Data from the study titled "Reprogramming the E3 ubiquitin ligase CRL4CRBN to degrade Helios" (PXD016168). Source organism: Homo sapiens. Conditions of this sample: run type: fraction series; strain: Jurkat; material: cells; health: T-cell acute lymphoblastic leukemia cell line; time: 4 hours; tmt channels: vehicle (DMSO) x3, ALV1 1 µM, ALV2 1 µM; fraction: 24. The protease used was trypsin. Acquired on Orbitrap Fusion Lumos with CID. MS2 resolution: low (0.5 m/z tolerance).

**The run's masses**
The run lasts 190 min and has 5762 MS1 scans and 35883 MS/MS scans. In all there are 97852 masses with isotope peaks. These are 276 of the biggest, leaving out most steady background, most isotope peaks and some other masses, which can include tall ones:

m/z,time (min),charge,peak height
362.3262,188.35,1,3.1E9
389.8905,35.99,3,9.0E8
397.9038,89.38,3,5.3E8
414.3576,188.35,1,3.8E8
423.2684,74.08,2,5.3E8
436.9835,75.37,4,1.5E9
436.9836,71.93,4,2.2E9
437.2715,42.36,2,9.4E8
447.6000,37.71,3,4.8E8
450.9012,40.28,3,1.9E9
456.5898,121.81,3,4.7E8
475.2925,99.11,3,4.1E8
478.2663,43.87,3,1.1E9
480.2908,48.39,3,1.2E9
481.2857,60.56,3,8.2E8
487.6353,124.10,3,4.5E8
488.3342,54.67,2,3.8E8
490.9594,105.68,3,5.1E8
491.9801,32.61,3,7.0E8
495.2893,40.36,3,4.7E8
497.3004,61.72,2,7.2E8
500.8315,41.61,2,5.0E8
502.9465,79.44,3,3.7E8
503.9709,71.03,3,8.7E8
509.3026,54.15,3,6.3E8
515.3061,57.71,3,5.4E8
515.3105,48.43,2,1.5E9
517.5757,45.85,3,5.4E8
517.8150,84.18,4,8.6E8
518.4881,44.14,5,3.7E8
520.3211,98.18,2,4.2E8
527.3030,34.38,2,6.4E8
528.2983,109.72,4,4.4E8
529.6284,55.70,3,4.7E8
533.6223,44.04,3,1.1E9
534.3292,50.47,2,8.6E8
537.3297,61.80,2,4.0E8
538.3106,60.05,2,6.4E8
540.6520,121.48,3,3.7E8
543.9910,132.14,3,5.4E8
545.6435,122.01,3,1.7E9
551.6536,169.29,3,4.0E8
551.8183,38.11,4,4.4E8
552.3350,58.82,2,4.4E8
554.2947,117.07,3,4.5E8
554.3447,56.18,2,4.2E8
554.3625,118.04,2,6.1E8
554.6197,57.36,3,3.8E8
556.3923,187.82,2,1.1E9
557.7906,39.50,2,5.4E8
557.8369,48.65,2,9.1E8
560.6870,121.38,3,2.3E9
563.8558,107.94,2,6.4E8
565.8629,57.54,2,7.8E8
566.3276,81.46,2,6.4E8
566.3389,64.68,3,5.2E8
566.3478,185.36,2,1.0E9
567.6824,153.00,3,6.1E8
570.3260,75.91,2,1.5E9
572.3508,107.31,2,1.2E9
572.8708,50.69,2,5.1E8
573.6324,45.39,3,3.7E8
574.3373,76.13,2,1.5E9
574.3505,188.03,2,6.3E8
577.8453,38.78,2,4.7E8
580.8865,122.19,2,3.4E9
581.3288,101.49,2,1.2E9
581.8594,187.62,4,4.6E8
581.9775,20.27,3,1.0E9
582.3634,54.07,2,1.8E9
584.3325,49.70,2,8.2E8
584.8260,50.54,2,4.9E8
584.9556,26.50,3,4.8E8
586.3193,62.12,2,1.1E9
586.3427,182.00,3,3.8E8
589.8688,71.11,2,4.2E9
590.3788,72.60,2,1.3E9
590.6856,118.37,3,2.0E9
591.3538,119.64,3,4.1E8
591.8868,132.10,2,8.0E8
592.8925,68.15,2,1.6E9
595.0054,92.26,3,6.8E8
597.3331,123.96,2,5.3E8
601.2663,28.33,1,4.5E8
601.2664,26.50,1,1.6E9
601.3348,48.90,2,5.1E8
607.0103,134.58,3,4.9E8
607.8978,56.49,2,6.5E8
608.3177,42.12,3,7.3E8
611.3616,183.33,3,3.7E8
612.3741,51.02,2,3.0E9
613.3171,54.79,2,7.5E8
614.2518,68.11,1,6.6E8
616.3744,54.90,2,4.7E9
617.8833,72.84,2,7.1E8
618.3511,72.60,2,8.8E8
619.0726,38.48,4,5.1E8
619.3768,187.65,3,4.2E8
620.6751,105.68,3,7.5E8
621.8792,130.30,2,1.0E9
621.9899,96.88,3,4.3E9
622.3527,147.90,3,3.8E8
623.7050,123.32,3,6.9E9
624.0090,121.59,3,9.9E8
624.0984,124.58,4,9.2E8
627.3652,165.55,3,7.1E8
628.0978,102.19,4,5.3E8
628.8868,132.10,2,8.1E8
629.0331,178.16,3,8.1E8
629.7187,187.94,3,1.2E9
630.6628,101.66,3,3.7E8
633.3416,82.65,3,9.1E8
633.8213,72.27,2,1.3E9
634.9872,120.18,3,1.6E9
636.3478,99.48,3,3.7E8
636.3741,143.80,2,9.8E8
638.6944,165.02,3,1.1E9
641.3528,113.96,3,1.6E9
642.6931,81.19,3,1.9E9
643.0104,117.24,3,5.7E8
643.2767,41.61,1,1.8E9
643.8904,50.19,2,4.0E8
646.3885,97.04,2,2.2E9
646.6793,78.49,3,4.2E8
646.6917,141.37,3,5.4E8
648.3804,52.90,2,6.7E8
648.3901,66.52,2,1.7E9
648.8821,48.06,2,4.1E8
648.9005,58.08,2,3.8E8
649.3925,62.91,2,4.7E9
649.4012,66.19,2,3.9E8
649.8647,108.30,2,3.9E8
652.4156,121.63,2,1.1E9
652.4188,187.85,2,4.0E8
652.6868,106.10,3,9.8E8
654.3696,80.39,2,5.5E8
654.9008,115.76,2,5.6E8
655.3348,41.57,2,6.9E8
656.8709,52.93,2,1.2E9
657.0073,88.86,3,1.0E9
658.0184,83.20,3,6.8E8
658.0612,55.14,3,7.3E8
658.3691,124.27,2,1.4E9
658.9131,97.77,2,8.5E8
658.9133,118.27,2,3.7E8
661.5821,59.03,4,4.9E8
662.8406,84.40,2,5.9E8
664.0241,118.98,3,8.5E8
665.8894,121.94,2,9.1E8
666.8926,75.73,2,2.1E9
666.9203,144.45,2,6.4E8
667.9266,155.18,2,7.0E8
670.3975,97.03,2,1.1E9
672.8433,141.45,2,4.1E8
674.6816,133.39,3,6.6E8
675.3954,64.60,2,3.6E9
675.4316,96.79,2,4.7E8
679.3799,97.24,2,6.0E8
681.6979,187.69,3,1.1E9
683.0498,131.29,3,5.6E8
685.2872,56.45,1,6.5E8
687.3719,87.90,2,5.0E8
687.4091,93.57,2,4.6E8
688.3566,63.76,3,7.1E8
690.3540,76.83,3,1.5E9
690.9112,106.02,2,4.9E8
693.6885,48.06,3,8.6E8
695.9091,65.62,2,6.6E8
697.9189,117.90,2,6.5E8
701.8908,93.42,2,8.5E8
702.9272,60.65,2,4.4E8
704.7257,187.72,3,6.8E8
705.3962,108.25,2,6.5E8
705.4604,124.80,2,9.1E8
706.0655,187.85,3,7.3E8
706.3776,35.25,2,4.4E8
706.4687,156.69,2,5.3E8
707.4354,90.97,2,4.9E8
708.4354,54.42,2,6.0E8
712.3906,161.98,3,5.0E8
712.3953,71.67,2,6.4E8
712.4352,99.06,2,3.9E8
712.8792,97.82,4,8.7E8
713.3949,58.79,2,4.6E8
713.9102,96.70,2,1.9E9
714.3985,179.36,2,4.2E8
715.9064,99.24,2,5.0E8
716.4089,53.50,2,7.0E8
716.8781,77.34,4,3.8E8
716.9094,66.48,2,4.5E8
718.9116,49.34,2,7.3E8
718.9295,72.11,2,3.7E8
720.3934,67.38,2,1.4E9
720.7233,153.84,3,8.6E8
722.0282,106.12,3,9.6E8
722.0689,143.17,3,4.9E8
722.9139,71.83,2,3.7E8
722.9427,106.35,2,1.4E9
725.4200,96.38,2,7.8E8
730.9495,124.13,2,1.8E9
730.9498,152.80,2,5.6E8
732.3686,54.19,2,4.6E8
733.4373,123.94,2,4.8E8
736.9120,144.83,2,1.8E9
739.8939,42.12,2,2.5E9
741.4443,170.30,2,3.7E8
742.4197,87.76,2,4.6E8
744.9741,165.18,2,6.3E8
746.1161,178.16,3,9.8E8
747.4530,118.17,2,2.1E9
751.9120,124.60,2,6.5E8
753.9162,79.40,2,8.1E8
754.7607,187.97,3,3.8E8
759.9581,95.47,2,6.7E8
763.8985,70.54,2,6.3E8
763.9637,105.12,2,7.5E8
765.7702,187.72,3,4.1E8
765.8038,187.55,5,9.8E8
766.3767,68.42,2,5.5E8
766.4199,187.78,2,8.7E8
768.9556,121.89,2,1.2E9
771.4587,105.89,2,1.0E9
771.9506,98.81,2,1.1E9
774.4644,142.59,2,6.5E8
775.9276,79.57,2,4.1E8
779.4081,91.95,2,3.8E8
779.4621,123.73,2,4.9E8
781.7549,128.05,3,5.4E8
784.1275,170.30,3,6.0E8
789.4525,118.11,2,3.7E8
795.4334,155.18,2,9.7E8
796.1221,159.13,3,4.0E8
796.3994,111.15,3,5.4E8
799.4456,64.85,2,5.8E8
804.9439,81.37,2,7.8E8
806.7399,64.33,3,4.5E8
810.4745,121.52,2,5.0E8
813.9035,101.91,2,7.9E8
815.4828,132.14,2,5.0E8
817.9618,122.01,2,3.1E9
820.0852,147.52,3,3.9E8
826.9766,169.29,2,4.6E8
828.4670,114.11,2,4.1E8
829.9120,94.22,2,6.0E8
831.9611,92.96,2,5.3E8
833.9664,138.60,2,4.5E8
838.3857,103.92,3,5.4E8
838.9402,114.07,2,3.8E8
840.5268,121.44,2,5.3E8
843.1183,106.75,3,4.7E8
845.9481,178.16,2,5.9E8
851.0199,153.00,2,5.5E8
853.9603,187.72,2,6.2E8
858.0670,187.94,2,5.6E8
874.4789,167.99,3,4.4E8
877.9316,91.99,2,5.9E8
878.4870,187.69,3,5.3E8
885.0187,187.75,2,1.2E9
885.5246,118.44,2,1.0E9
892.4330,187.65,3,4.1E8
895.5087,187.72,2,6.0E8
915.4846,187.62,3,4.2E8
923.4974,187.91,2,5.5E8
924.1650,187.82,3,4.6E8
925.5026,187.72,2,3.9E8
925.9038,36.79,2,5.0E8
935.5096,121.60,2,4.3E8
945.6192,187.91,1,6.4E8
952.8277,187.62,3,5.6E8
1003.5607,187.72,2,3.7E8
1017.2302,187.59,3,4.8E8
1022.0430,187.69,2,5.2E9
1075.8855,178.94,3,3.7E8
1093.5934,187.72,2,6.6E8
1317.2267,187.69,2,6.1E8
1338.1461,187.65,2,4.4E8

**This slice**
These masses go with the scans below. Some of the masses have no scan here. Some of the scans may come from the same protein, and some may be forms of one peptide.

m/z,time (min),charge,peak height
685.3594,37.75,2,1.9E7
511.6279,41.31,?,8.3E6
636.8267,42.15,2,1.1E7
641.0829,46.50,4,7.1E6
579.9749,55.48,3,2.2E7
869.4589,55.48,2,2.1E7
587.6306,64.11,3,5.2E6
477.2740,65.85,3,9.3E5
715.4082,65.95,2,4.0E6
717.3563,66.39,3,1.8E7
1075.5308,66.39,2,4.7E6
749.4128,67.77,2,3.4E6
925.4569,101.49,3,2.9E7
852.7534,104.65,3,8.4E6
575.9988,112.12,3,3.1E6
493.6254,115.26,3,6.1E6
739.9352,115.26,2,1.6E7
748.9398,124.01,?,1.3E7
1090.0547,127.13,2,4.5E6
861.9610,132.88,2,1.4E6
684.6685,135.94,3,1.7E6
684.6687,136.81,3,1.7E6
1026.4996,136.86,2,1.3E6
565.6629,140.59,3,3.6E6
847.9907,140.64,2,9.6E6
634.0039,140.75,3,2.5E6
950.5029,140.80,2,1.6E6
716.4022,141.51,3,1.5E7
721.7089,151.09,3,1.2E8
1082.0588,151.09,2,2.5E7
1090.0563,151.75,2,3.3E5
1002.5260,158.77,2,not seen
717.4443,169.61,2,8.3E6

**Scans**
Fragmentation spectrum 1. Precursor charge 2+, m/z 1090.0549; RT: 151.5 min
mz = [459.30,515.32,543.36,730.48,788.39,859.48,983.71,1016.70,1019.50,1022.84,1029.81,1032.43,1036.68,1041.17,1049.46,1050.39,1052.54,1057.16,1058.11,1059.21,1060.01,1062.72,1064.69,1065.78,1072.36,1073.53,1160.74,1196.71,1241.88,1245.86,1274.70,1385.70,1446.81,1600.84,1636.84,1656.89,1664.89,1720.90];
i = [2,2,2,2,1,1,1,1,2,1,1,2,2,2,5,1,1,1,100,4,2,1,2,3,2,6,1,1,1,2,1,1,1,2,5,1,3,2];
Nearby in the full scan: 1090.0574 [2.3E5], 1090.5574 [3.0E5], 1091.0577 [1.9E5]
Ranking: {"[+229.1629]-GVESQGM[+15.9949]LLC[+57.0215]ASIEGINR": "90%"}
Protein: Tyrosine--tRNA ligase, cytoplasmic (YARS1, P54577)
Labelled peaks: 459.30: y4, 859.48: y8, 1664.89: y15, 515.32: b3, 730.48: b5, 1720.90: b14

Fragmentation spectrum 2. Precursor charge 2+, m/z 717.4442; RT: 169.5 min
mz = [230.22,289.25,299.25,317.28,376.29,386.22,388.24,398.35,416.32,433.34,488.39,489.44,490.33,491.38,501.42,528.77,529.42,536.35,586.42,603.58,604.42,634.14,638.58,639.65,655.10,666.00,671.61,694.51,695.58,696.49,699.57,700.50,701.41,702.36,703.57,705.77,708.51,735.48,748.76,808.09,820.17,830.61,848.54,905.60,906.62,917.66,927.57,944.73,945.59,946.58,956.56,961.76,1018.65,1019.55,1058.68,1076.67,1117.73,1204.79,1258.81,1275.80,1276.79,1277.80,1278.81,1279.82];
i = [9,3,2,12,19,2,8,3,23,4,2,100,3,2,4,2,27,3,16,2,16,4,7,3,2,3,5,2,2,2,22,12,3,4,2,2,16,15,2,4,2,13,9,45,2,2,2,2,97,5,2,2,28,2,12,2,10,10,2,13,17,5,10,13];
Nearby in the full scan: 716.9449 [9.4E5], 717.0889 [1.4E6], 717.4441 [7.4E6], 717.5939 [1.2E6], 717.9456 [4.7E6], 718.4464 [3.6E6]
Ranking: {"[+229.1629]-SVIGLMDIK[+229.1629]": "99%"}
Protein: ATPase family gene 2 protein homolog B (AFG2B, Q9BVQ7)
Labelled peaks: 376.29: y1, 489.44: y2, 604.42: y3, 735.48: y4, 848.54: y5, 905.60: y6, 1018.65: y7, 1117.73: y8, 317.28: b1, 416.32: b2, 529.42: b3, 586.42: b4, 699.57: b5, 830.61: b6, 945.59: b7, 1058.68: b8, 398.35: b2-H2O, 927.57: b7-H2O, 289.25: a1, 388.24: a2, 501.42: a3, 671.61: a5, 917.66: a7, 708.51: p-H2O^2, 490.33: y2 13C, 700.50: b5 13C, 906.62: y6 13C, 946.58: b7 13C, 1019.55: y7 13C

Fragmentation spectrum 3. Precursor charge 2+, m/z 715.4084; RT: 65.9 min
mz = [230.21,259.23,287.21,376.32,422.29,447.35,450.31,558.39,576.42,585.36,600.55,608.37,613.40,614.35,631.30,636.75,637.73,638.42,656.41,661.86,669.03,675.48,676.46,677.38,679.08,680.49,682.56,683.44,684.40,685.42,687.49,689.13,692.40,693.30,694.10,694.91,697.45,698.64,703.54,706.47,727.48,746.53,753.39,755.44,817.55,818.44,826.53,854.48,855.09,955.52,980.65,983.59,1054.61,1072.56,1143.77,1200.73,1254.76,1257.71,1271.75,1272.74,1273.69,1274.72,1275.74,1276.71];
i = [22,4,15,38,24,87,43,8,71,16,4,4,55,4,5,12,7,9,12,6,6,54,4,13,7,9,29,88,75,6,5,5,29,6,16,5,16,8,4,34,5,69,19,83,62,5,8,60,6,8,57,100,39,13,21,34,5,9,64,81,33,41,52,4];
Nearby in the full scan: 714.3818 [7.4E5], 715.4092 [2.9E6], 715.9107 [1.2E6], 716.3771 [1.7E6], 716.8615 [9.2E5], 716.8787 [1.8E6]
Ranking: {"[+229.1629]-GYYAAVEAK[+229.1629]": "99%"}
Protein: Superkiller complex protein 2 (SKIC2, Q15477)
Labelled peaks: 376.32: y1, 447.35: y2, 576.42: y3, 675.48: y4, 746.53: y5, 817.55: y6, 980.65: y7, 1143.77: y8, 287.21: b1, 450.31: b2, 613.40: b3, 755.44: b5, 854.48: b6, 983.59: b7, 1054.61: b8, 558.39: y3-H2O, 259.23: a1, 422.29: a2, 585.36: a3, 656.41: a4, 727.48: a5, 826.53: a6, 955.52: a7, 706.47: p-H2O^2, 614.35: b3 13C, 676.46: y4 13C, 818.44: y6 13C

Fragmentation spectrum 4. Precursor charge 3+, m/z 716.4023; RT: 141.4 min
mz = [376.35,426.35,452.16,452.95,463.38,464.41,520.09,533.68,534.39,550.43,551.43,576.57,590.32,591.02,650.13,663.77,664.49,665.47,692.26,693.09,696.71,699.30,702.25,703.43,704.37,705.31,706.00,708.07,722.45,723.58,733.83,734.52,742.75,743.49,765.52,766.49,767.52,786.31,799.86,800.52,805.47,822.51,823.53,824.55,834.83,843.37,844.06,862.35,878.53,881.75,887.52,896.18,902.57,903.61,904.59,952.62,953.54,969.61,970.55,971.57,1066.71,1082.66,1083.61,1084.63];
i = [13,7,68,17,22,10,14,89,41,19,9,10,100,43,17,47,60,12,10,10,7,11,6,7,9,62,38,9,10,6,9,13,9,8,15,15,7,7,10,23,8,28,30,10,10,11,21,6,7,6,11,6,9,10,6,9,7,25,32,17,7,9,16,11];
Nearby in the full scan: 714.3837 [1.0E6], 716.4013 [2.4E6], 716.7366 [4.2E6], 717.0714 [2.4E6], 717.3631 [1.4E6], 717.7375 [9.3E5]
Ranking: {"[+229.1629]-PVPLEHYLFTGNSSK[+229.1629]": "99%"}
Protein: Superkiller complex protein 2 (SKIC2, Q15477)
Labelled peaks: 376.35: y1, 463.38: y2, 550.43: y3, 664.49: y4, 822.51: y6, 969.61: y7, 1082.66: y8, 692.26: y10^2, 426.35: b2, 765.52: b5, 902.57: b6, 452.16: b6^2, 533.68: b7^2, 590.32: b8^2, 663.77: b9^2, 742.75: b11^2, 703.43: y5-H2O, 805.47: y6-NH3, 665.47: y4 13C

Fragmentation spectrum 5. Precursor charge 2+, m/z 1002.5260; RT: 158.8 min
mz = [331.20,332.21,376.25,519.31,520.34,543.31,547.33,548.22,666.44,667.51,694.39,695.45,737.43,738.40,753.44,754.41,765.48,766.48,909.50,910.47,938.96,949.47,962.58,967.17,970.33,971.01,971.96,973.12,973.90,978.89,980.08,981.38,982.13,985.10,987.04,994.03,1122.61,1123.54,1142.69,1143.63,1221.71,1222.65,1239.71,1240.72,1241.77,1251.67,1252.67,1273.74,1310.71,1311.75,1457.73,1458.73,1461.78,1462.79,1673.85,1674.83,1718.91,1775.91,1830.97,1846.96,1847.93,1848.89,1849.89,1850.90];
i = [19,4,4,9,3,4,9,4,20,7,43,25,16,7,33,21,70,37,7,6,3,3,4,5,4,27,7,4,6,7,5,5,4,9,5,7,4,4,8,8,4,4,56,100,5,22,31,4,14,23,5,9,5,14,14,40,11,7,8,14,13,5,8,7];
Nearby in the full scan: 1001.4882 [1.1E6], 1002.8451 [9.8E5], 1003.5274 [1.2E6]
Ranking: {"[+229.1629]-GPYFAPPYEPLPDGVR": "99%"}
Protein: DNA topoisomerase I, mitochondrial (TOP1MT, Q969P6)
Labelled peaks: 331.20: y3, 543.31: y5, 753.44: y7, 1142.69: y10, 1239.71: y11, 1310.71: y12, 1457.73: y13, 547.33: b3, 694.39: b4, 765.48: b5, 1122.61: b8, 1251.67: b9, 1461.78: b11, 1673.85: b13, 1221.71: y11-H2O, 1222.65: y11-NH3, 519.31: a3, 666.44: a4, 737.43: a5, 548.22: b3 13C, 695.45: b4 13C, 766.48: b5 13C

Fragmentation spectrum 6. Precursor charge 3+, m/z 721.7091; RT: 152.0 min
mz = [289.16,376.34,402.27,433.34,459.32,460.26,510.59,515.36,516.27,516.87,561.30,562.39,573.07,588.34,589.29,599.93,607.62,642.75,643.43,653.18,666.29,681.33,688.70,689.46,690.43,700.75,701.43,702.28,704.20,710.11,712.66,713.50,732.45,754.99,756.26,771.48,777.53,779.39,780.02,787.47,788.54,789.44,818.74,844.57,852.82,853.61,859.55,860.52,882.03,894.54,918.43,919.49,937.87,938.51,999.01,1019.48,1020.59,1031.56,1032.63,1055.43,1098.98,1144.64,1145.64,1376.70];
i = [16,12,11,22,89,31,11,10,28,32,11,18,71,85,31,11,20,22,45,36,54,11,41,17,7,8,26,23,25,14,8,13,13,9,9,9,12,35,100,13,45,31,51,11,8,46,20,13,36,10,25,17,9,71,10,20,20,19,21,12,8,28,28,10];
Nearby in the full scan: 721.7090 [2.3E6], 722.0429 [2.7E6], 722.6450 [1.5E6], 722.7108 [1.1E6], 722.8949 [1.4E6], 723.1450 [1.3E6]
Against scan 1, this peptide measures about 15.99 Da lighter. The peaks in common include scan 1's b3, y4 and y8.
Ranking: {"[+229.1629]-GVESQGMLLC[+57.0215]ASIEGINR": "99%"}
Protein: Tyrosine--tRNA ligase, cytoplasmic (YARS1, P54577)
Labelled peaks: 289.16: y2, 402.27: y3, 459.32: y4, 588.34: y5, 701.43: y6, 859.55: y8, 1019.48: y9, 510.59: y9^2, 1376.70: y12, 515.36: b3, 787.47: b6, 918.43: b7, 1031.56: b8, 1144.64: b9, 573.07: b9^2, 653.18: b10^2, 852.82: b14^2, 937.87: b16^2, 771.48: y7-NH3, 713.50: b5-NH3, 779.39: b13-H2O^2, 688.70: b11^2 or y12^2, 788.54: y7 or b13^2, 460.26: y4 13C, 589.29: y5 13C, 860.52: y8 13C, 919.49: b7 13C

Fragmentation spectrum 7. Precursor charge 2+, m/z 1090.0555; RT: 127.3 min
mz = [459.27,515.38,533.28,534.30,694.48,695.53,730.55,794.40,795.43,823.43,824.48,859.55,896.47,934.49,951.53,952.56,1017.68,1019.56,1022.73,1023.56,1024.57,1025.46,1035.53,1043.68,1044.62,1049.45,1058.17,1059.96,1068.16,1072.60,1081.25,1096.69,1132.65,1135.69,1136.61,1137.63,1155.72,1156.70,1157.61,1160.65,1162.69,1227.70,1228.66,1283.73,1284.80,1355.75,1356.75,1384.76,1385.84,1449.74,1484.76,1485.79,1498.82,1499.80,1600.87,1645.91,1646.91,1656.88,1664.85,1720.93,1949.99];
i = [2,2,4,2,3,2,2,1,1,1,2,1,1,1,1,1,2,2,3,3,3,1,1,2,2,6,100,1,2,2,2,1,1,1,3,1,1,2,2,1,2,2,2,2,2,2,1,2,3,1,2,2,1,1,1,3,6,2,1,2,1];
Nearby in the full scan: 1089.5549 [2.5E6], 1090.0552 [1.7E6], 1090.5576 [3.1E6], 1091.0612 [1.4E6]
Ranking: {"[+229.1629]-GVESQGM[+15.9949]LLC[+57.0215]ASIEGINR": "90%"}
Protein: Tyrosine--tRNA ligase, cytoplasmic (YARS1, P54577)
Labelled peaks: 459.27: y4, 1720.93: b14, 1227.70: y11-H2O, 1646.91: y15-H2O, 1081.25: p-H2O^2

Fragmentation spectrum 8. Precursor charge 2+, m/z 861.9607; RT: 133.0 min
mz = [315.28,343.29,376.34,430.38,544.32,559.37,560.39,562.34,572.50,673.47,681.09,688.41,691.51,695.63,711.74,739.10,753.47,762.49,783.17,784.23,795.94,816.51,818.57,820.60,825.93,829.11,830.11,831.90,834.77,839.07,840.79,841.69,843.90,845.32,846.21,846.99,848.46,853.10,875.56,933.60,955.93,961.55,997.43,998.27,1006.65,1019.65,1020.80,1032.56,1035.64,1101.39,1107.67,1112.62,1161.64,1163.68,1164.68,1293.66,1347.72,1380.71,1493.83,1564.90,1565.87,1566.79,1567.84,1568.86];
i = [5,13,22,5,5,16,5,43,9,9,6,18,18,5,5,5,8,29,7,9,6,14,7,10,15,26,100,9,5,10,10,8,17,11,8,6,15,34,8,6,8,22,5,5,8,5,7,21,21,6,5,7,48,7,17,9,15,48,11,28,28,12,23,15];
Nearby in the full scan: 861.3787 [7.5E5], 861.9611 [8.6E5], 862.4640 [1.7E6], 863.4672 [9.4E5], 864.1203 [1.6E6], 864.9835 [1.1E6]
Ranking: {"[+229.1629]-ISEEC[+57.0215]IAQ[+0.9840]WK[+229.1629]": "99%"}
Protein: Tyrosine--tRNA ligase, cytoplasmic (YARS1, P54577)
Labelled peaks: 376.34: y1, 562.34: y2, 691.51: y3, 762.49: y4, 875.56: y5, 1035.64: y6, 1164.68: y7, 1293.66: y8, 1380.71: y9, 343.29: b1, 430.38: b2, 559.37: b3, 688.41: b4, 848.46: b5, 961.55: b6, 1032.56: b7, 1161.64: b8, 1347.72: b9, 544.32: y2-H2O, 673.47: y3-H2O, 315.28: a1, 933.60: a6, 853.10: p-H2O^2, 560.39: b3 13C

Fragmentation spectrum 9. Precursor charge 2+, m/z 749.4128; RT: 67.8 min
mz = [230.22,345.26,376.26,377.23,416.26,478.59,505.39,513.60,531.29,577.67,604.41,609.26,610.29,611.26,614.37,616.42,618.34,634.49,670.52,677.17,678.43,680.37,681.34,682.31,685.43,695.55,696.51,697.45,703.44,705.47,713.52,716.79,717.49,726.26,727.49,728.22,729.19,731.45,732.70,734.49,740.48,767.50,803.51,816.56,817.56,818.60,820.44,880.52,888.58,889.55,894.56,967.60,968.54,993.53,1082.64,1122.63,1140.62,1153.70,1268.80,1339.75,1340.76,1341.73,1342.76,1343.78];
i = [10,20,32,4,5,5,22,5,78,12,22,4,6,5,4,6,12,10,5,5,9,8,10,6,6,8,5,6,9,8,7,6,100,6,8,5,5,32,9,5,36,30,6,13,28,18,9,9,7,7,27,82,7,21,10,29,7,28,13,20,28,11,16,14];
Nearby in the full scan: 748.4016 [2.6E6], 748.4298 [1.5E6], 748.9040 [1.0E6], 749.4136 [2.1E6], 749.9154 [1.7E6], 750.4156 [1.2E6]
Ranking: {"[+229.1629]-DADSLYVEK[+229.1629]": "99%"}
Protein: Tyrosine--tRNA ligase, cytoplasmic (YARS1, P54577)
Labelled peaks: 376.26: y1, 505.39: y2, 604.41: y3, 767.50: y4, 880.52: y5, 967.60: y6, 1082.64: y7, 1153.70: y8, 577.67: y8^2, 345.26: b1, 416.26: b2, 531.29: b3, 618.34: b4, 731.45: b5, 894.56: b6, 993.53: b7, 1122.63: b8, 713.52: b5-H2O, 703.44: a5, 740.48: p-H2O^2, 377.23: y1 13C, 968.54: y6 13C

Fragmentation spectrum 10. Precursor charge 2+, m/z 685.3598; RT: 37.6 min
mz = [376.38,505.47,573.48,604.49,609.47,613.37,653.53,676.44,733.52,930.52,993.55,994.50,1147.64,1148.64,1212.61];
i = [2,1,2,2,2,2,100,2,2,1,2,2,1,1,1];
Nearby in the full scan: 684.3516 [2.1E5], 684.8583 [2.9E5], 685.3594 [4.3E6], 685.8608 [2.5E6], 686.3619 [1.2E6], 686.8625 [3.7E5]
Ranking: {"[+229.1629]-M[+15.9949]MEEVEK[+229.1629]": "85%"}
Protein: DnaJ homolog subfamily C member 2 (DNAJC2, Q99543)
Labelled peaks: 376.38: y1, 505.47: y2, 604.49: y3

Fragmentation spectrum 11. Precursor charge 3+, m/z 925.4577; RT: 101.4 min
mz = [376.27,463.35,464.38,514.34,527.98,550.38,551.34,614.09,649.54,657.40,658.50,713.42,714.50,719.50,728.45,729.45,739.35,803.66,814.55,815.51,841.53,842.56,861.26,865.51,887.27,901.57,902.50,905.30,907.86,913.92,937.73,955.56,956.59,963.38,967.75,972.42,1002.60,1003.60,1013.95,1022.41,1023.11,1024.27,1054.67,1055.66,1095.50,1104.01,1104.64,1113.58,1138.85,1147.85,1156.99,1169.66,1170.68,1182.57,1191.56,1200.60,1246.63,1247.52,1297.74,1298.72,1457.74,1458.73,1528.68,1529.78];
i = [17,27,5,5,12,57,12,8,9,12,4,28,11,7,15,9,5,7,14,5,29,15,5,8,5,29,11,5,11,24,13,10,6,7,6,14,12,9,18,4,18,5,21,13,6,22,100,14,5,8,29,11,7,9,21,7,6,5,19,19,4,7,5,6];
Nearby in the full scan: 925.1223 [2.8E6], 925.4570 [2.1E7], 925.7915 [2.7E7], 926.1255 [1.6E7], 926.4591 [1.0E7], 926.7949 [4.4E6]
Ranking: {"[+229.1629]-GEQIALNVDGAC[+57.0215]ADETSTYSSK[+229.1629]": "99%"}
Protein: DNA-directed RNA polymerase III subunit RPC5 (POLR3E, Q9NVU0)
Labelled peaks: 376.27: y1, 463.35: y2, 550.38: y3, 713.42: y4, 814.55: y5, 901.57: y6, 1002.60: y7, 1246.63: y9, 739.35: y11^2, 803.66: y13^2, 967.75: y16^2, 657.40: b4, 728.45: b5, 841.53: b6, 955.56: b7, 1054.67: b8, 527.98: b8^2, 1169.66: b9, 614.09: b10^2, 1297.74: b11, 649.54: b11^2, 1457.74: b12, 1528.68: b13, 937.73: b16^2, 1156.99: b20^2, 1104.01: b19-H2O^2, 1147.85: b20-H2O^2, 464.38: y2 13C, 551.34: y3 13C, 658.50: b4 13C, 714.50: y4 13C, 815.51: y5 13C, 842.56: b6 13C, 902.50: y6 13C, 956.59: b7 13C, 1003.60: y7 13C, 1055.66: b8 13C, 1170.68: b9 13C, 1247.52: y9 13C, 1298.72: b11 13C

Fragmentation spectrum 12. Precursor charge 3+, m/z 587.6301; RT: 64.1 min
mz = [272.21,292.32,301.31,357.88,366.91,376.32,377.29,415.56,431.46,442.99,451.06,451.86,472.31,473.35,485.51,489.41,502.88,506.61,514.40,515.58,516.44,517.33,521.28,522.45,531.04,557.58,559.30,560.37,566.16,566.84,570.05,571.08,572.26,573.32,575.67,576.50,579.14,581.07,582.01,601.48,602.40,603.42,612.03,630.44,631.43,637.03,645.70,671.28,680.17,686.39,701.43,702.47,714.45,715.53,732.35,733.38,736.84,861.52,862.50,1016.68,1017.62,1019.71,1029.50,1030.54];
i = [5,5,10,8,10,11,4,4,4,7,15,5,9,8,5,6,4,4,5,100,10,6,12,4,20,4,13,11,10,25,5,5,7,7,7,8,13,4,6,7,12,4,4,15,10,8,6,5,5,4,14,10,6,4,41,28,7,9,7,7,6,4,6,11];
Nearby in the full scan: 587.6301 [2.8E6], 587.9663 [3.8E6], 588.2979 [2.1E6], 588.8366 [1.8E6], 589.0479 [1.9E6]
Ranking: {"[+229.1629]-FHSMPAC[+57.0215]AASSLPR": "99%"}
Protein: SEC14-like protein 1 (SEC14L1, Q92503)
Labelled peaks: 272.21: y2, 472.31: y4, 559.30: y5, 630.44: y6, 701.43: y7, 861.52: y8, 1029.50: y10, 515.58: y10^2, 514.40: b2, 601.48: b3, 301.31: b3^2, 732.35: b4, 366.91: b4^2, 451.06: b6^2, 531.04: b7^2, 566.16: b8^2, 714.45: b4-H2O, 573.32: a3

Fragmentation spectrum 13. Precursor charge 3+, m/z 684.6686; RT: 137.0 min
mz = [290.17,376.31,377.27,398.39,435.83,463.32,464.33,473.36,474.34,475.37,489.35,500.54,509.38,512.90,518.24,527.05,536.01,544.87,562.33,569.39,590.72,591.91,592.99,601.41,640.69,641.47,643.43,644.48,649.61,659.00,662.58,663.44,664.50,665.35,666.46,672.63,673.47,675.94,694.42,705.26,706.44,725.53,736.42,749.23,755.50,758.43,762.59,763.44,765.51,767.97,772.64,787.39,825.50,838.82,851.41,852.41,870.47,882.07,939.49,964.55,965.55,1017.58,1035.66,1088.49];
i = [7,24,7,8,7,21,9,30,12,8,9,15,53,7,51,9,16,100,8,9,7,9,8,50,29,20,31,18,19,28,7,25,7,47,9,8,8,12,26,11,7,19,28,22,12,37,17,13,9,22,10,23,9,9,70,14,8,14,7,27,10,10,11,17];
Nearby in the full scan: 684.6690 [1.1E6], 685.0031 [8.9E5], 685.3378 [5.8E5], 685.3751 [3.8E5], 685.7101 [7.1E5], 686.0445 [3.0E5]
Ranking: {"[+229.1629]-PAGSVNDM[+15.9949]ALDAFDLDR": "99%"}
Protein: Ena/VASP-like protein (EVL, Q9UI08)
Labelled peaks: 290.17: y2, 518.24: y4, 665.35: y5, 736.42: y6, 851.41: y7, 964.55: y8, 1035.66: y9, 591.91: y10^2, 649.61: y11^2, 398.39: b2, 755.50: b6, 870.47: b7, 435.83: b7^2, 1017.58: b8, 509.38: b8^2, 1088.49: b9, 544.87: b9^2, 601.41: b10^2, 659.00: b11^2, 694.42: b12^2, 767.97: b13^2, 825.50: b14^2, 882.07: b15^2, 939.49: b16^2, 536.01: b9-H2O^2, 666.46: y5 13C, 852.41: y7 13C, 965.55: y8 13C

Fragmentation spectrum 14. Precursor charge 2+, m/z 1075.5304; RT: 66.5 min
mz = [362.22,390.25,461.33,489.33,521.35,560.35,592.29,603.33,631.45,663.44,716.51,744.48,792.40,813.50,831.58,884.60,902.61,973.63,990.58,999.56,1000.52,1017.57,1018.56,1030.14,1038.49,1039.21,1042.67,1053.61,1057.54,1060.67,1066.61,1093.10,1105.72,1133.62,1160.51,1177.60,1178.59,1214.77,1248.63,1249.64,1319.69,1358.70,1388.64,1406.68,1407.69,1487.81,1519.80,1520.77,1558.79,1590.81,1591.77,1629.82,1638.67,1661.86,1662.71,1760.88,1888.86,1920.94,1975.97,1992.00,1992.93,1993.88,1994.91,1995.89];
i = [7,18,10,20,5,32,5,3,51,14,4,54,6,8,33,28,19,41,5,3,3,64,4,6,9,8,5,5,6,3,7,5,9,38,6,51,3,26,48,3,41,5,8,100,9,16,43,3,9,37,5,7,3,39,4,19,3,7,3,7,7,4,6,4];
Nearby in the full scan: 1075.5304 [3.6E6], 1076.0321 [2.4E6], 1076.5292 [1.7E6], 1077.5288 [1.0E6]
Ranking: {"[+229.1629]-C[+57.0215]VAALSAAC[+57.0215]PQEAASTASR": "99%"}
Protein: Cullin-associated NEDD8-dissociated protein 2 (CAND2, O75155)
Labelled peaks: 521.35: y5, 592.29: y6, 663.44: y7, 792.40: y8, 1017.57: y10, 1177.60: y11, 1248.63: y12, 1319.69: y13, 1406.68: y14, 1519.80: y15, 1590.81: y16, 1661.86: y17, 1760.88: y18, 390.25: b1, 489.33: b2, 560.35: b3, 631.45: b4, 744.48: b5, 831.58: b6, 902.61: b7, 973.63: b8, 1133.62: b9, 1358.70: b11, 1487.81: b12, 1558.79: b13, 1629.82: b14, 1888.86: b17, 1975.97: b18, 999.56: y10-H2O, 1000.52: y10-NH3, 1160.51: y11-NH3, 1388.64: y14-H2O, 813.50: b6-H2O, 884.60: b7-H2O, 362.22: a1, 461.33: a2, 603.33: a4, 716.51: a5, 1105.72: a9, 1066.61: p-H2O^2, 1018.56: y10 13C, 1178.59: y11 13C, 1249.64: y12 13C, 1407.69: y14 13C, 1520.77: y15 13C, 1591.77: y16 13C, 1662.71: y17 13C

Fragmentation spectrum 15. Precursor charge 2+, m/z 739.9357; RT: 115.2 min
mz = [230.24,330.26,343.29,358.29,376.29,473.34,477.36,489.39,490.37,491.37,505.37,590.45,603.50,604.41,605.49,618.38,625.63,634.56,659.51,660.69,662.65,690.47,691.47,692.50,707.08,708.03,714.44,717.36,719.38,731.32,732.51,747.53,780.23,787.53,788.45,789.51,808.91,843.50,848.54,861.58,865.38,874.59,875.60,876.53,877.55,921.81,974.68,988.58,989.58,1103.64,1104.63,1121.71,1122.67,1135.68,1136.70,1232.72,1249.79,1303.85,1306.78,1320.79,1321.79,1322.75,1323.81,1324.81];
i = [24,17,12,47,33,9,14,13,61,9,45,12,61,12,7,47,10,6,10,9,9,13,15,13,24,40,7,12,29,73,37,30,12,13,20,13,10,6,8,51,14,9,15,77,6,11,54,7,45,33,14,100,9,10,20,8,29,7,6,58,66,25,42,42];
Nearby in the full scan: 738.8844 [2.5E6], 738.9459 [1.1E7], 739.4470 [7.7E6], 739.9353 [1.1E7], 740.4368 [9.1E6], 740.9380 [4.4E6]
Ranking: {"[+229.1629]-QFLEEINK[+229.1629]": "95%"}
Protein: Tyrosine-protein phosphatase non-receptor type 9 (PTPN9, P43378)
Labelled peaks: 376.29: y1, 490.37: y2, 603.50: y3, 732.51: y4, 861.58: y5, 974.68: y6, 1121.71: y7, 358.29: b1, 505.37: b2, 618.38: b3, 747.53: b4, 876.53: b5, 989.58: b6, 1103.64: b7, 473.34: y2-NH3, 714.44: y4-H2O, 843.50: y5-H2O, 330.26: a1, 477.36: a2, 590.45: a3, 848.54: a5, 731.32: p-H2O^2, 491.37: y2 13C, 604.41: y3 13C, 877.55: b5 13C, 1122.67: y7 13C

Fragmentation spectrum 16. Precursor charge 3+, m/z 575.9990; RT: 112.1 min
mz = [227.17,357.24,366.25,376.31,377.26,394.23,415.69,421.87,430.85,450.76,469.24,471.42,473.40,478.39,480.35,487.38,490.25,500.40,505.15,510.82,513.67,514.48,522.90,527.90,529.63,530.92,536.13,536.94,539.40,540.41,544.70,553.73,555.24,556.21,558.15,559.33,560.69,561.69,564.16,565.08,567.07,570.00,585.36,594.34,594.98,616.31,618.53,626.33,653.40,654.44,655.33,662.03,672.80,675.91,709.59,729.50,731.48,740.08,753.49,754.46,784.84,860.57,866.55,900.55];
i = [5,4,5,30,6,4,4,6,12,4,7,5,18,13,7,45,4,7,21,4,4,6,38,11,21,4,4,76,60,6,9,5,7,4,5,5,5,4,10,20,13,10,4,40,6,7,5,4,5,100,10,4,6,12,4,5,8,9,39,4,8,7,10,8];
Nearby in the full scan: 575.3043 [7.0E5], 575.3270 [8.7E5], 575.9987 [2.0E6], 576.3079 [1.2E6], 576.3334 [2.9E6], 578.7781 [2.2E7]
Ranking: {"FK[+229.1629]PEELVDYK[+229.1629]": "98%"}
Protein: Nucleoside diphosphate kinase B (NME2, P22392) (or a close relative)
Labelled peaks: 376.31: y1, 539.40: y2, 654.44: y3, 753.49: y4, 866.55: y5, 731.48: b4, 860.57: b5, 430.85: b5^2, 536.94: b7^2, 594.34: b8^2, 675.91: b9^2, 478.39: b6-H2O^2, 527.90: b7-H2O^2, 487.38: b6^2 or b2-H2O, 570.00: p-H2O^3, 540.41: y2 13C, 655.33: y3 13C, 754.46: y4 13C

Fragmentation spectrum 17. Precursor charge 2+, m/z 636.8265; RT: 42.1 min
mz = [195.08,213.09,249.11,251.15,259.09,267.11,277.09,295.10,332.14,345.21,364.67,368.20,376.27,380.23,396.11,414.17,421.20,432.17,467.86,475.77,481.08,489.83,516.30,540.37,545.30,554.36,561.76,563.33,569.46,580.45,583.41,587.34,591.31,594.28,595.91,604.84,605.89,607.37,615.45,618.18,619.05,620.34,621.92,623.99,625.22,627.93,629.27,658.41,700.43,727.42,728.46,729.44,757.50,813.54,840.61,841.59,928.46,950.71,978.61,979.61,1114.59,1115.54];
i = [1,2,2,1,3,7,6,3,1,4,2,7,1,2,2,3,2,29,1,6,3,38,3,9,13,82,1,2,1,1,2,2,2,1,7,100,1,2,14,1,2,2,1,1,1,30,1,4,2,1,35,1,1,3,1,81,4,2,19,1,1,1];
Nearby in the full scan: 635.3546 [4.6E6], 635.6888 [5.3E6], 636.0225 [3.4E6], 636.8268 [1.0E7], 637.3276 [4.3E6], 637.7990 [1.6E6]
Ranking: {"[+229.1629]-DGNVLLHEM[+15.9949]": "99%"}
Protein: T-complex protein 1 subunit zeta (CCT6A, P40227)
Labelled peaks: 295.10: y2, 432.17: y3, 545.30: y4, 658.41: y5, 928.46: y8, 345.21: b1, 516.30: b3, 615.45: b4, 728.46: b5, 841.59: b6, 978.61: b7, 489.83: b7^2, 554.36: b8^2, 277.09: y2-H2O, 414.17: y3-H2O, 587.34: a4, 813.54: a6, 627.93: p-H2O^2, 729.44: b5 13C, 979.61: b7 13C

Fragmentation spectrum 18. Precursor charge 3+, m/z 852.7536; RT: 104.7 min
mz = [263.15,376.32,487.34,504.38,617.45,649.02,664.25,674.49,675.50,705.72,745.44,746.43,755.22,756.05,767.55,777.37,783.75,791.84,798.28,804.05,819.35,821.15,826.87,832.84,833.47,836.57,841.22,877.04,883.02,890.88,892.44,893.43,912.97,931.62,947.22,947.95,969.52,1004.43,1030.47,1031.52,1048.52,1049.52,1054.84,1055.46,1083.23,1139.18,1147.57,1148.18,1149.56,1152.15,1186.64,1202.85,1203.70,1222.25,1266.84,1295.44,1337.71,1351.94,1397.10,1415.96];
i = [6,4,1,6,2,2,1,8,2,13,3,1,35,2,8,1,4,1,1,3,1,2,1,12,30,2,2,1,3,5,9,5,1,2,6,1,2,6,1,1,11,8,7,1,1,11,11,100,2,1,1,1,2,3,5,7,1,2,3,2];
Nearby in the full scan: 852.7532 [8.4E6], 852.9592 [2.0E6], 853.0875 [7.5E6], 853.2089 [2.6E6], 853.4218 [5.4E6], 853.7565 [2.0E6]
Ranking: {"[+229.1629]-IQAEHSESGQLVGVDLNTGEPM[+15.9949]": "98%"}
Protein: T-complex protein 1 subunit zeta (CCT6A, P40227)
Labelled peaks: 263.15: y2, 892.44: y8, 1048.52: y10, 649.02: b10^2, 705.72: b11^2, 755.22: b12^2, 783.75: b13^2, 832.84: b14^2, 890.88: b15^2, 947.22: b16^2, 1004.43: b17^2, 1054.84: b18^2, 1147.57: y11 or b20^2, 893.43: y8 13C, 1049.52: y10 13C

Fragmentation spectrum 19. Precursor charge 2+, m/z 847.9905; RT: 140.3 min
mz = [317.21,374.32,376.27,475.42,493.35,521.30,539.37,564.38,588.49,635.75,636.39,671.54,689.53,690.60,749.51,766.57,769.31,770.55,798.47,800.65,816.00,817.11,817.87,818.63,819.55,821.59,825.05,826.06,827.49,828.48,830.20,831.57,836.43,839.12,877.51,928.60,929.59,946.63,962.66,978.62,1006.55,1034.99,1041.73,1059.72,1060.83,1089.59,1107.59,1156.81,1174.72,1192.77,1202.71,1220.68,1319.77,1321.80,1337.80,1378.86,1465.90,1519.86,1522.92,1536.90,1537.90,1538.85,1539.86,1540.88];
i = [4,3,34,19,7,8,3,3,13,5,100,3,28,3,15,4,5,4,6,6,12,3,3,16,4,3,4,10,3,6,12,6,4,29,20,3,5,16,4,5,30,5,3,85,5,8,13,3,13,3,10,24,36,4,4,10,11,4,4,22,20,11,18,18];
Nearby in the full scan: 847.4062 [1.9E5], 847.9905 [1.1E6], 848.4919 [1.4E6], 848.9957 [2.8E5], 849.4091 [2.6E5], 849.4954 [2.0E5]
Ranking: {"[+229.1629]-SGFDLQETLVK[+229.1629]": "99%"}
Protein: T-complex protein 1 subunit zeta (CCT6A, P40227)
Labelled peaks: 376.27: y1, 475.42: y2, 588.49: y3, 689.53: y4, 818.63: y5, 946.63: y6, 1059.72: y7, 1174.72: y8, 1321.80: y9, 1378.86: y10, 317.21: b1, 374.32: b2, 521.30: b3, 636.39: b4, 749.51: b5, 877.51: b6, 1006.55: b7, 1107.59: b8, 1220.68: b9, 1319.77: b10, 671.54: y4-H2O, 800.65: y5-H2O, 928.60: y6-H2O, 929.59: y6-NH3, 1041.73: y7-H2O, 1156.81: y8-H2O, 1089.59: b8-H2O, 1202.71: b9-H2O, 493.35: a3, 978.62: a7, 1192.77: a9, 839.12: p-H2O^2, 690.60: y4 13C, 819.55: y5 13C, 1060.83: y7 13C

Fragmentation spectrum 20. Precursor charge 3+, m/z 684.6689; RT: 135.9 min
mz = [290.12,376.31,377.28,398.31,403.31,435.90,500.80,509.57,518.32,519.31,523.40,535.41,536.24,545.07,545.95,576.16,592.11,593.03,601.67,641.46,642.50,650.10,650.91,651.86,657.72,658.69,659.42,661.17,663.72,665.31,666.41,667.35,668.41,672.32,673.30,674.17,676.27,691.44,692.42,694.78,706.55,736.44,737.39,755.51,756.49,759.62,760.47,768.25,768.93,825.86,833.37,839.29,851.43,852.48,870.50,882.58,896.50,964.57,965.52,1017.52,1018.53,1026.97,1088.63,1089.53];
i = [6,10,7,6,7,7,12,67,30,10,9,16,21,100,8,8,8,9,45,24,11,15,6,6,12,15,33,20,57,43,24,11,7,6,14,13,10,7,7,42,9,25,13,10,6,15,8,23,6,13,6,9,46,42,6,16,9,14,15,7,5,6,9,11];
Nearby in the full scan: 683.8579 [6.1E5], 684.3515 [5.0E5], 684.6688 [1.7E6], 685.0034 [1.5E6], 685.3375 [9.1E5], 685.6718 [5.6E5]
The same precursor as scan 13. The peaks in common include scan 13's b12^2, b13^2, y2, y4, y5, y6, y7 and y8.
Ranking: {"[+229.1629]-PAGSVNDM[+15.9949]ALDAFDLDR": "99%"}
Protein: Ena/VASP-like protein (EVL, Q9UI08)
Labelled peaks: 290.12: y2, 403.31: y3, 518.32: y4, 665.31: y5, 736.44: y6, 851.43: y7, 964.57: y8, 706.55: y12^2, 398.31: b2, 641.46: b5, 755.51: b6, 870.50: b7, 1017.52: b8, 509.57: b8^2, 1088.63: b9, 545.07: b9^2, 601.67: b10^2, 694.78: b12^2, 768.25: b13^2, 833.37: y7-H2O, 519.31: y4 13C, 642.50: b5 13C, 666.41: y5 13C, 737.39: y6 13C, 756.49: b6 13C

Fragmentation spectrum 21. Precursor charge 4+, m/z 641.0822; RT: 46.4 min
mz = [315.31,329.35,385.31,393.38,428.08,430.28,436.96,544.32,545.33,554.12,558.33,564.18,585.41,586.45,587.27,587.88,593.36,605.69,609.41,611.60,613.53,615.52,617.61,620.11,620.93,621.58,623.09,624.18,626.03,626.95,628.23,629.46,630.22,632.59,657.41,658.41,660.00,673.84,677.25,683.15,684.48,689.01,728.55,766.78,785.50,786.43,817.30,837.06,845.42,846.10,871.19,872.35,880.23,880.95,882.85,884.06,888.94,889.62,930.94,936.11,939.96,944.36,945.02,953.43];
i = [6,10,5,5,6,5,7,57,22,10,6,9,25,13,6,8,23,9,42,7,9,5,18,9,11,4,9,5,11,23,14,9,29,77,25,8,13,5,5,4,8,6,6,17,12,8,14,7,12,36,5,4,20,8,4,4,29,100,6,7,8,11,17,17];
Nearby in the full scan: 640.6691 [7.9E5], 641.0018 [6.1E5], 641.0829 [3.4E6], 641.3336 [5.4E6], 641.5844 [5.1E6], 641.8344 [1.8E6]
Ranking: {"[+229.1629]-AENIQSGTC[+57.0215]QHPTSHVSLLPR": "99%"}
Protein: Kelch-like protein 11 (KLHL11, Q9NVR0)
Labelled peaks: 385.31: y3, 585.41: y5, 684.48: y6, 554.12: y10^2, 766.78: y13^2, 817.30: y14^2, 845.42: y15^2, 564.18: y15^3, 888.94: y16^2, 953.43: y17^2, 430.28: b2, 544.32: b3, 657.41: b4, 785.50: b5, 728.55: b11^2, 871.19: b14^2, 626.95: b15^3, 660.00: b10^2 or b16^3, 545.33: b3 13C, 658.41: b4 13C, 786.43: b5 13C

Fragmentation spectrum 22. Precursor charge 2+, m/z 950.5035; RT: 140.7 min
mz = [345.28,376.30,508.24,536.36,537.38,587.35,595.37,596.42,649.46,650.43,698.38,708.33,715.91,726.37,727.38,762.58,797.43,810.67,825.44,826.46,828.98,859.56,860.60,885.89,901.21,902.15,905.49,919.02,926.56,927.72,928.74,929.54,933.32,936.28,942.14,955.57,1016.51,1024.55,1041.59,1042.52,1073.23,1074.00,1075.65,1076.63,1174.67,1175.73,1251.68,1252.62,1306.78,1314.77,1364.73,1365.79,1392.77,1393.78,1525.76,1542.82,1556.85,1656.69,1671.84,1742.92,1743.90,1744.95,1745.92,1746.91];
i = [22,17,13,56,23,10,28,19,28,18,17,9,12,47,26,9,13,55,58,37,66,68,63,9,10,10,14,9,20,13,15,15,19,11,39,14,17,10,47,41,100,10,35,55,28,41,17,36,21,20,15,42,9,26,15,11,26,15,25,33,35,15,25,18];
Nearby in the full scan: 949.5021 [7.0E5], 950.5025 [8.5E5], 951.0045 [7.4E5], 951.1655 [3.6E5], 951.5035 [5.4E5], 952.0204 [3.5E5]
Ranking: {"[+229.1629]-DYSMVESPLIC[+57.0215]K[+229.1629]": "99%"}
Protein: SEC14-like protein 1 (SEC14L1, Q92503)
Labelled peaks: 376.30: y1, 536.36: y2, 649.46: y3, 762.58: y4, 859.56: y5, 1075.65: y7, 1174.67: y8, 1392.77: y10, 345.28: b1, 508.24: b2, 595.37: b3, 726.37: b4, 825.44: b5, 1041.59: b7, 1251.68: b9, 1364.73: b10, 708.33: b4-H2O, 698.38: a4, 797.43: a5, 537.38: y2 13C, 727.38: b4 13C, 826.46: b5 13C

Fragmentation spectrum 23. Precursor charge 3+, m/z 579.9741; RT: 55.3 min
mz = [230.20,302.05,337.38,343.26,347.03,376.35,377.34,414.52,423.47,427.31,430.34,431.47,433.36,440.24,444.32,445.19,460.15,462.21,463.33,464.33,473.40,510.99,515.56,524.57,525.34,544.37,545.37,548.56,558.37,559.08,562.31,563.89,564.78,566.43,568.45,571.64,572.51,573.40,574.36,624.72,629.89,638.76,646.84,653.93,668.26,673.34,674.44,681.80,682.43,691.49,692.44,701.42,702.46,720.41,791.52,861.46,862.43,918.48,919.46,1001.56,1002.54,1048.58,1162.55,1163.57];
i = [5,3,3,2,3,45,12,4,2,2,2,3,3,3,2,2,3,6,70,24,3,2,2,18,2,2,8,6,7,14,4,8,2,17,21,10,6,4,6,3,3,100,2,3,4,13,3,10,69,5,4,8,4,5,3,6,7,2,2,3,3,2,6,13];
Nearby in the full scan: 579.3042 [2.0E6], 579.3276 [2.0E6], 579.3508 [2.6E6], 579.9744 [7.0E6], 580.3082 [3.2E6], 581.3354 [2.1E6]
Ranking: {"[+229.1629]-LTQEC[+57.0215]GEDLSK[+229.1629]": "99%"}
Protein: DNA-directed RNA polymerase III subunit RPC5 (POLR3E, Q9NVU0)
Labelled peaks: 376.35: y1, 463.33: y2, 691.49: y4, 343.26: b1, 444.32: b2, 701.42: b4, 861.46: b5, 918.48: b6, 524.57: b7^2, 1162.55: b8, 638.76: b9^2, 681.80: b10^2, 558.37: y3-H2O, 544.37: a3, 377.34: y1 13C, 464.33: y2 13C, 702.46: b4 13C

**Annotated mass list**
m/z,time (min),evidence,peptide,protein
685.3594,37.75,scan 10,[+229.1629]-M[+15.9949]MEEVEK[+229.1629],DNAJC2
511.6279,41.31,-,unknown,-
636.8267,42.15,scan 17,[+229.1629]-DGNVLLHEM[+15.9949],CCT6A
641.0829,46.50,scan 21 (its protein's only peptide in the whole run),[+229.1629]-AENIQSGTC[+57.0215]QHPTSHVSLLPR,KLHL11 (rests on one peptide)
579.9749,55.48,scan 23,[+229.1629]-LTQEC[+57.0215]GEDLSK[+229.1629],POLR3E
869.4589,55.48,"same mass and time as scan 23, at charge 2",[+229.1629]-LTQEC[+57.0215]GEDLSK[+229.1629],POLR3E
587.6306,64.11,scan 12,[+229.1629]-FHSMPAC[+57.0215]AASSLPR,SEC14L1
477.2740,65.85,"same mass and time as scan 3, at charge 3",[+229.1629]-GYYAAVEAK[+229.1629],SKIC2
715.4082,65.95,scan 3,[+229.1629]-GYYAAVEAK[+229.1629],SKIC2
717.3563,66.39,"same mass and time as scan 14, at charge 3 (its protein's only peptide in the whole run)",[+229.1629]-C[+57.0215]VAALSAAC[+57.0215]PQEAASTASR,CAND2 (rests on one peptide)
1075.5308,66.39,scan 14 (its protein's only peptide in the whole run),[+229.1629]-C[+57.0215]VAALSAAC[+57.0215]PQEAASTASR,CAND2 (rests on one peptide)
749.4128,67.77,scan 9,[+229.1629]-DADSLYVEK[+229.1629],YARS1
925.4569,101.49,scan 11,[+229.1629]-GEQIALNVDGAC[+57.0215]ADETSTYSSK[+229.1629],POLR3E
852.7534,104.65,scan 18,[+229.1629]-IQAEHSESGQLVGVDLNTGEPM[+15.9949],CCT6A
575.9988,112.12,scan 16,FK[+229.1629]PEELVDYK[+229.1629],NME2 (or a close relative)
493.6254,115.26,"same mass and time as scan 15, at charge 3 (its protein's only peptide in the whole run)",[+229.1629]-QFLEEINK[+229.1629],PTPN9 (rests on one peptide)
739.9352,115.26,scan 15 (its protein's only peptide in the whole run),[+229.1629]-QFLEEINK[+229.1629],PTPN9 (rests on one peptide)
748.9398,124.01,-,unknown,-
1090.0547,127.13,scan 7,[+229.1629]-GVESQGM[+15.9949]LLC[+57.0215]ASIEGINR,YARS1
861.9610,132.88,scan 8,[+229.1629]-ISEEC[+57.0215]IAQ[+0.9840]WK[+229.1629],YARS1
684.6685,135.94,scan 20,[+229.1629]-PAGSVNDM[+15.9949]ALDAFDLDR,EVL
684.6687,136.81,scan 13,[+229.1629]-PAGSVNDM[+15.9949]ALDAFDLDR,EVL
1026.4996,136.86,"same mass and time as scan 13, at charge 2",[+229.1629]-PAGSVNDM[+15.9949]ALDAFDLDR,EVL
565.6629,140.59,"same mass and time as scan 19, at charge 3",[+229.1629]-SGFDLQETLVK[+229.1629],CCT6A
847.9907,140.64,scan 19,[+229.1629]-SGFDLQETLVK[+229.1629],CCT6A
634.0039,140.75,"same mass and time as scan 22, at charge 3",[+229.1629]-DYSMVESPLIC[+57.0215]K[+229.1629],SEC14L1
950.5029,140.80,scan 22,[+229.1629]-DYSMVESPLIC[+57.0215]K[+229.1629],SEC14L1
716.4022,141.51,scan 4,[+229.1629]-PVPLEHYLFTGNSSK[+229.1629],SKIC2
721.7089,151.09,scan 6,[+229.1629]-GVESQGMLLC[+57.0215]ASIEGINR,YARS1
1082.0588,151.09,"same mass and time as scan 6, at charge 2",[+229.1629]-GVESQGMLLC[+57.0215]ASIEGINR,YARS1
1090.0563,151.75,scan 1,[+229.1629]-GVESQGM[+15.9949]LLC[+57.0215]ASIEGINR,YARS1
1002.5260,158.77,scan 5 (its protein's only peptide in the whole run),[+229.1629]-GPYFAPPYEPLPDGVR,TOP1MT (rests on one peptide)
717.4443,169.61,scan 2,[+229.1629]-SVIGLMDIK[+229.1629],AFG2B

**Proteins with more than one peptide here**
- Scans 1, 6, 7, 8 and 9: 3 peptides of Tyrosine--tRNA ligase, cytoplasmic (YARS1, P54577). These scans cover residues 383-391, 433-450 and 497-506 of its 528 residues.
- Scans 3 and 4: 2 peptides of Superkiller complex protein 2 (SKIC2, Q15477). These scans cover residues 484-498 and 517-525 of its 1246 residues.
- Scans 11 and 23: 2 peptides of DNA-directed RNA polymerase III subunit RPC5 (POLR3E, Q9NVU0). These scans cover residues 74-95 and 672-682 of its 708 residues.
- Scans 12 and 22: 2 peptides of SEC14-like protein 1 (SEC14L1, Q92503). These scans cover residues 604-615 and 638-651 of its 715 residues.
- Scans 17, 18 and 19: 3 peptides of T-complex protein 1 subunit zeta (CCT6A, P40227). These scans cover residues 59-67 and 455-487 of its 531 residues.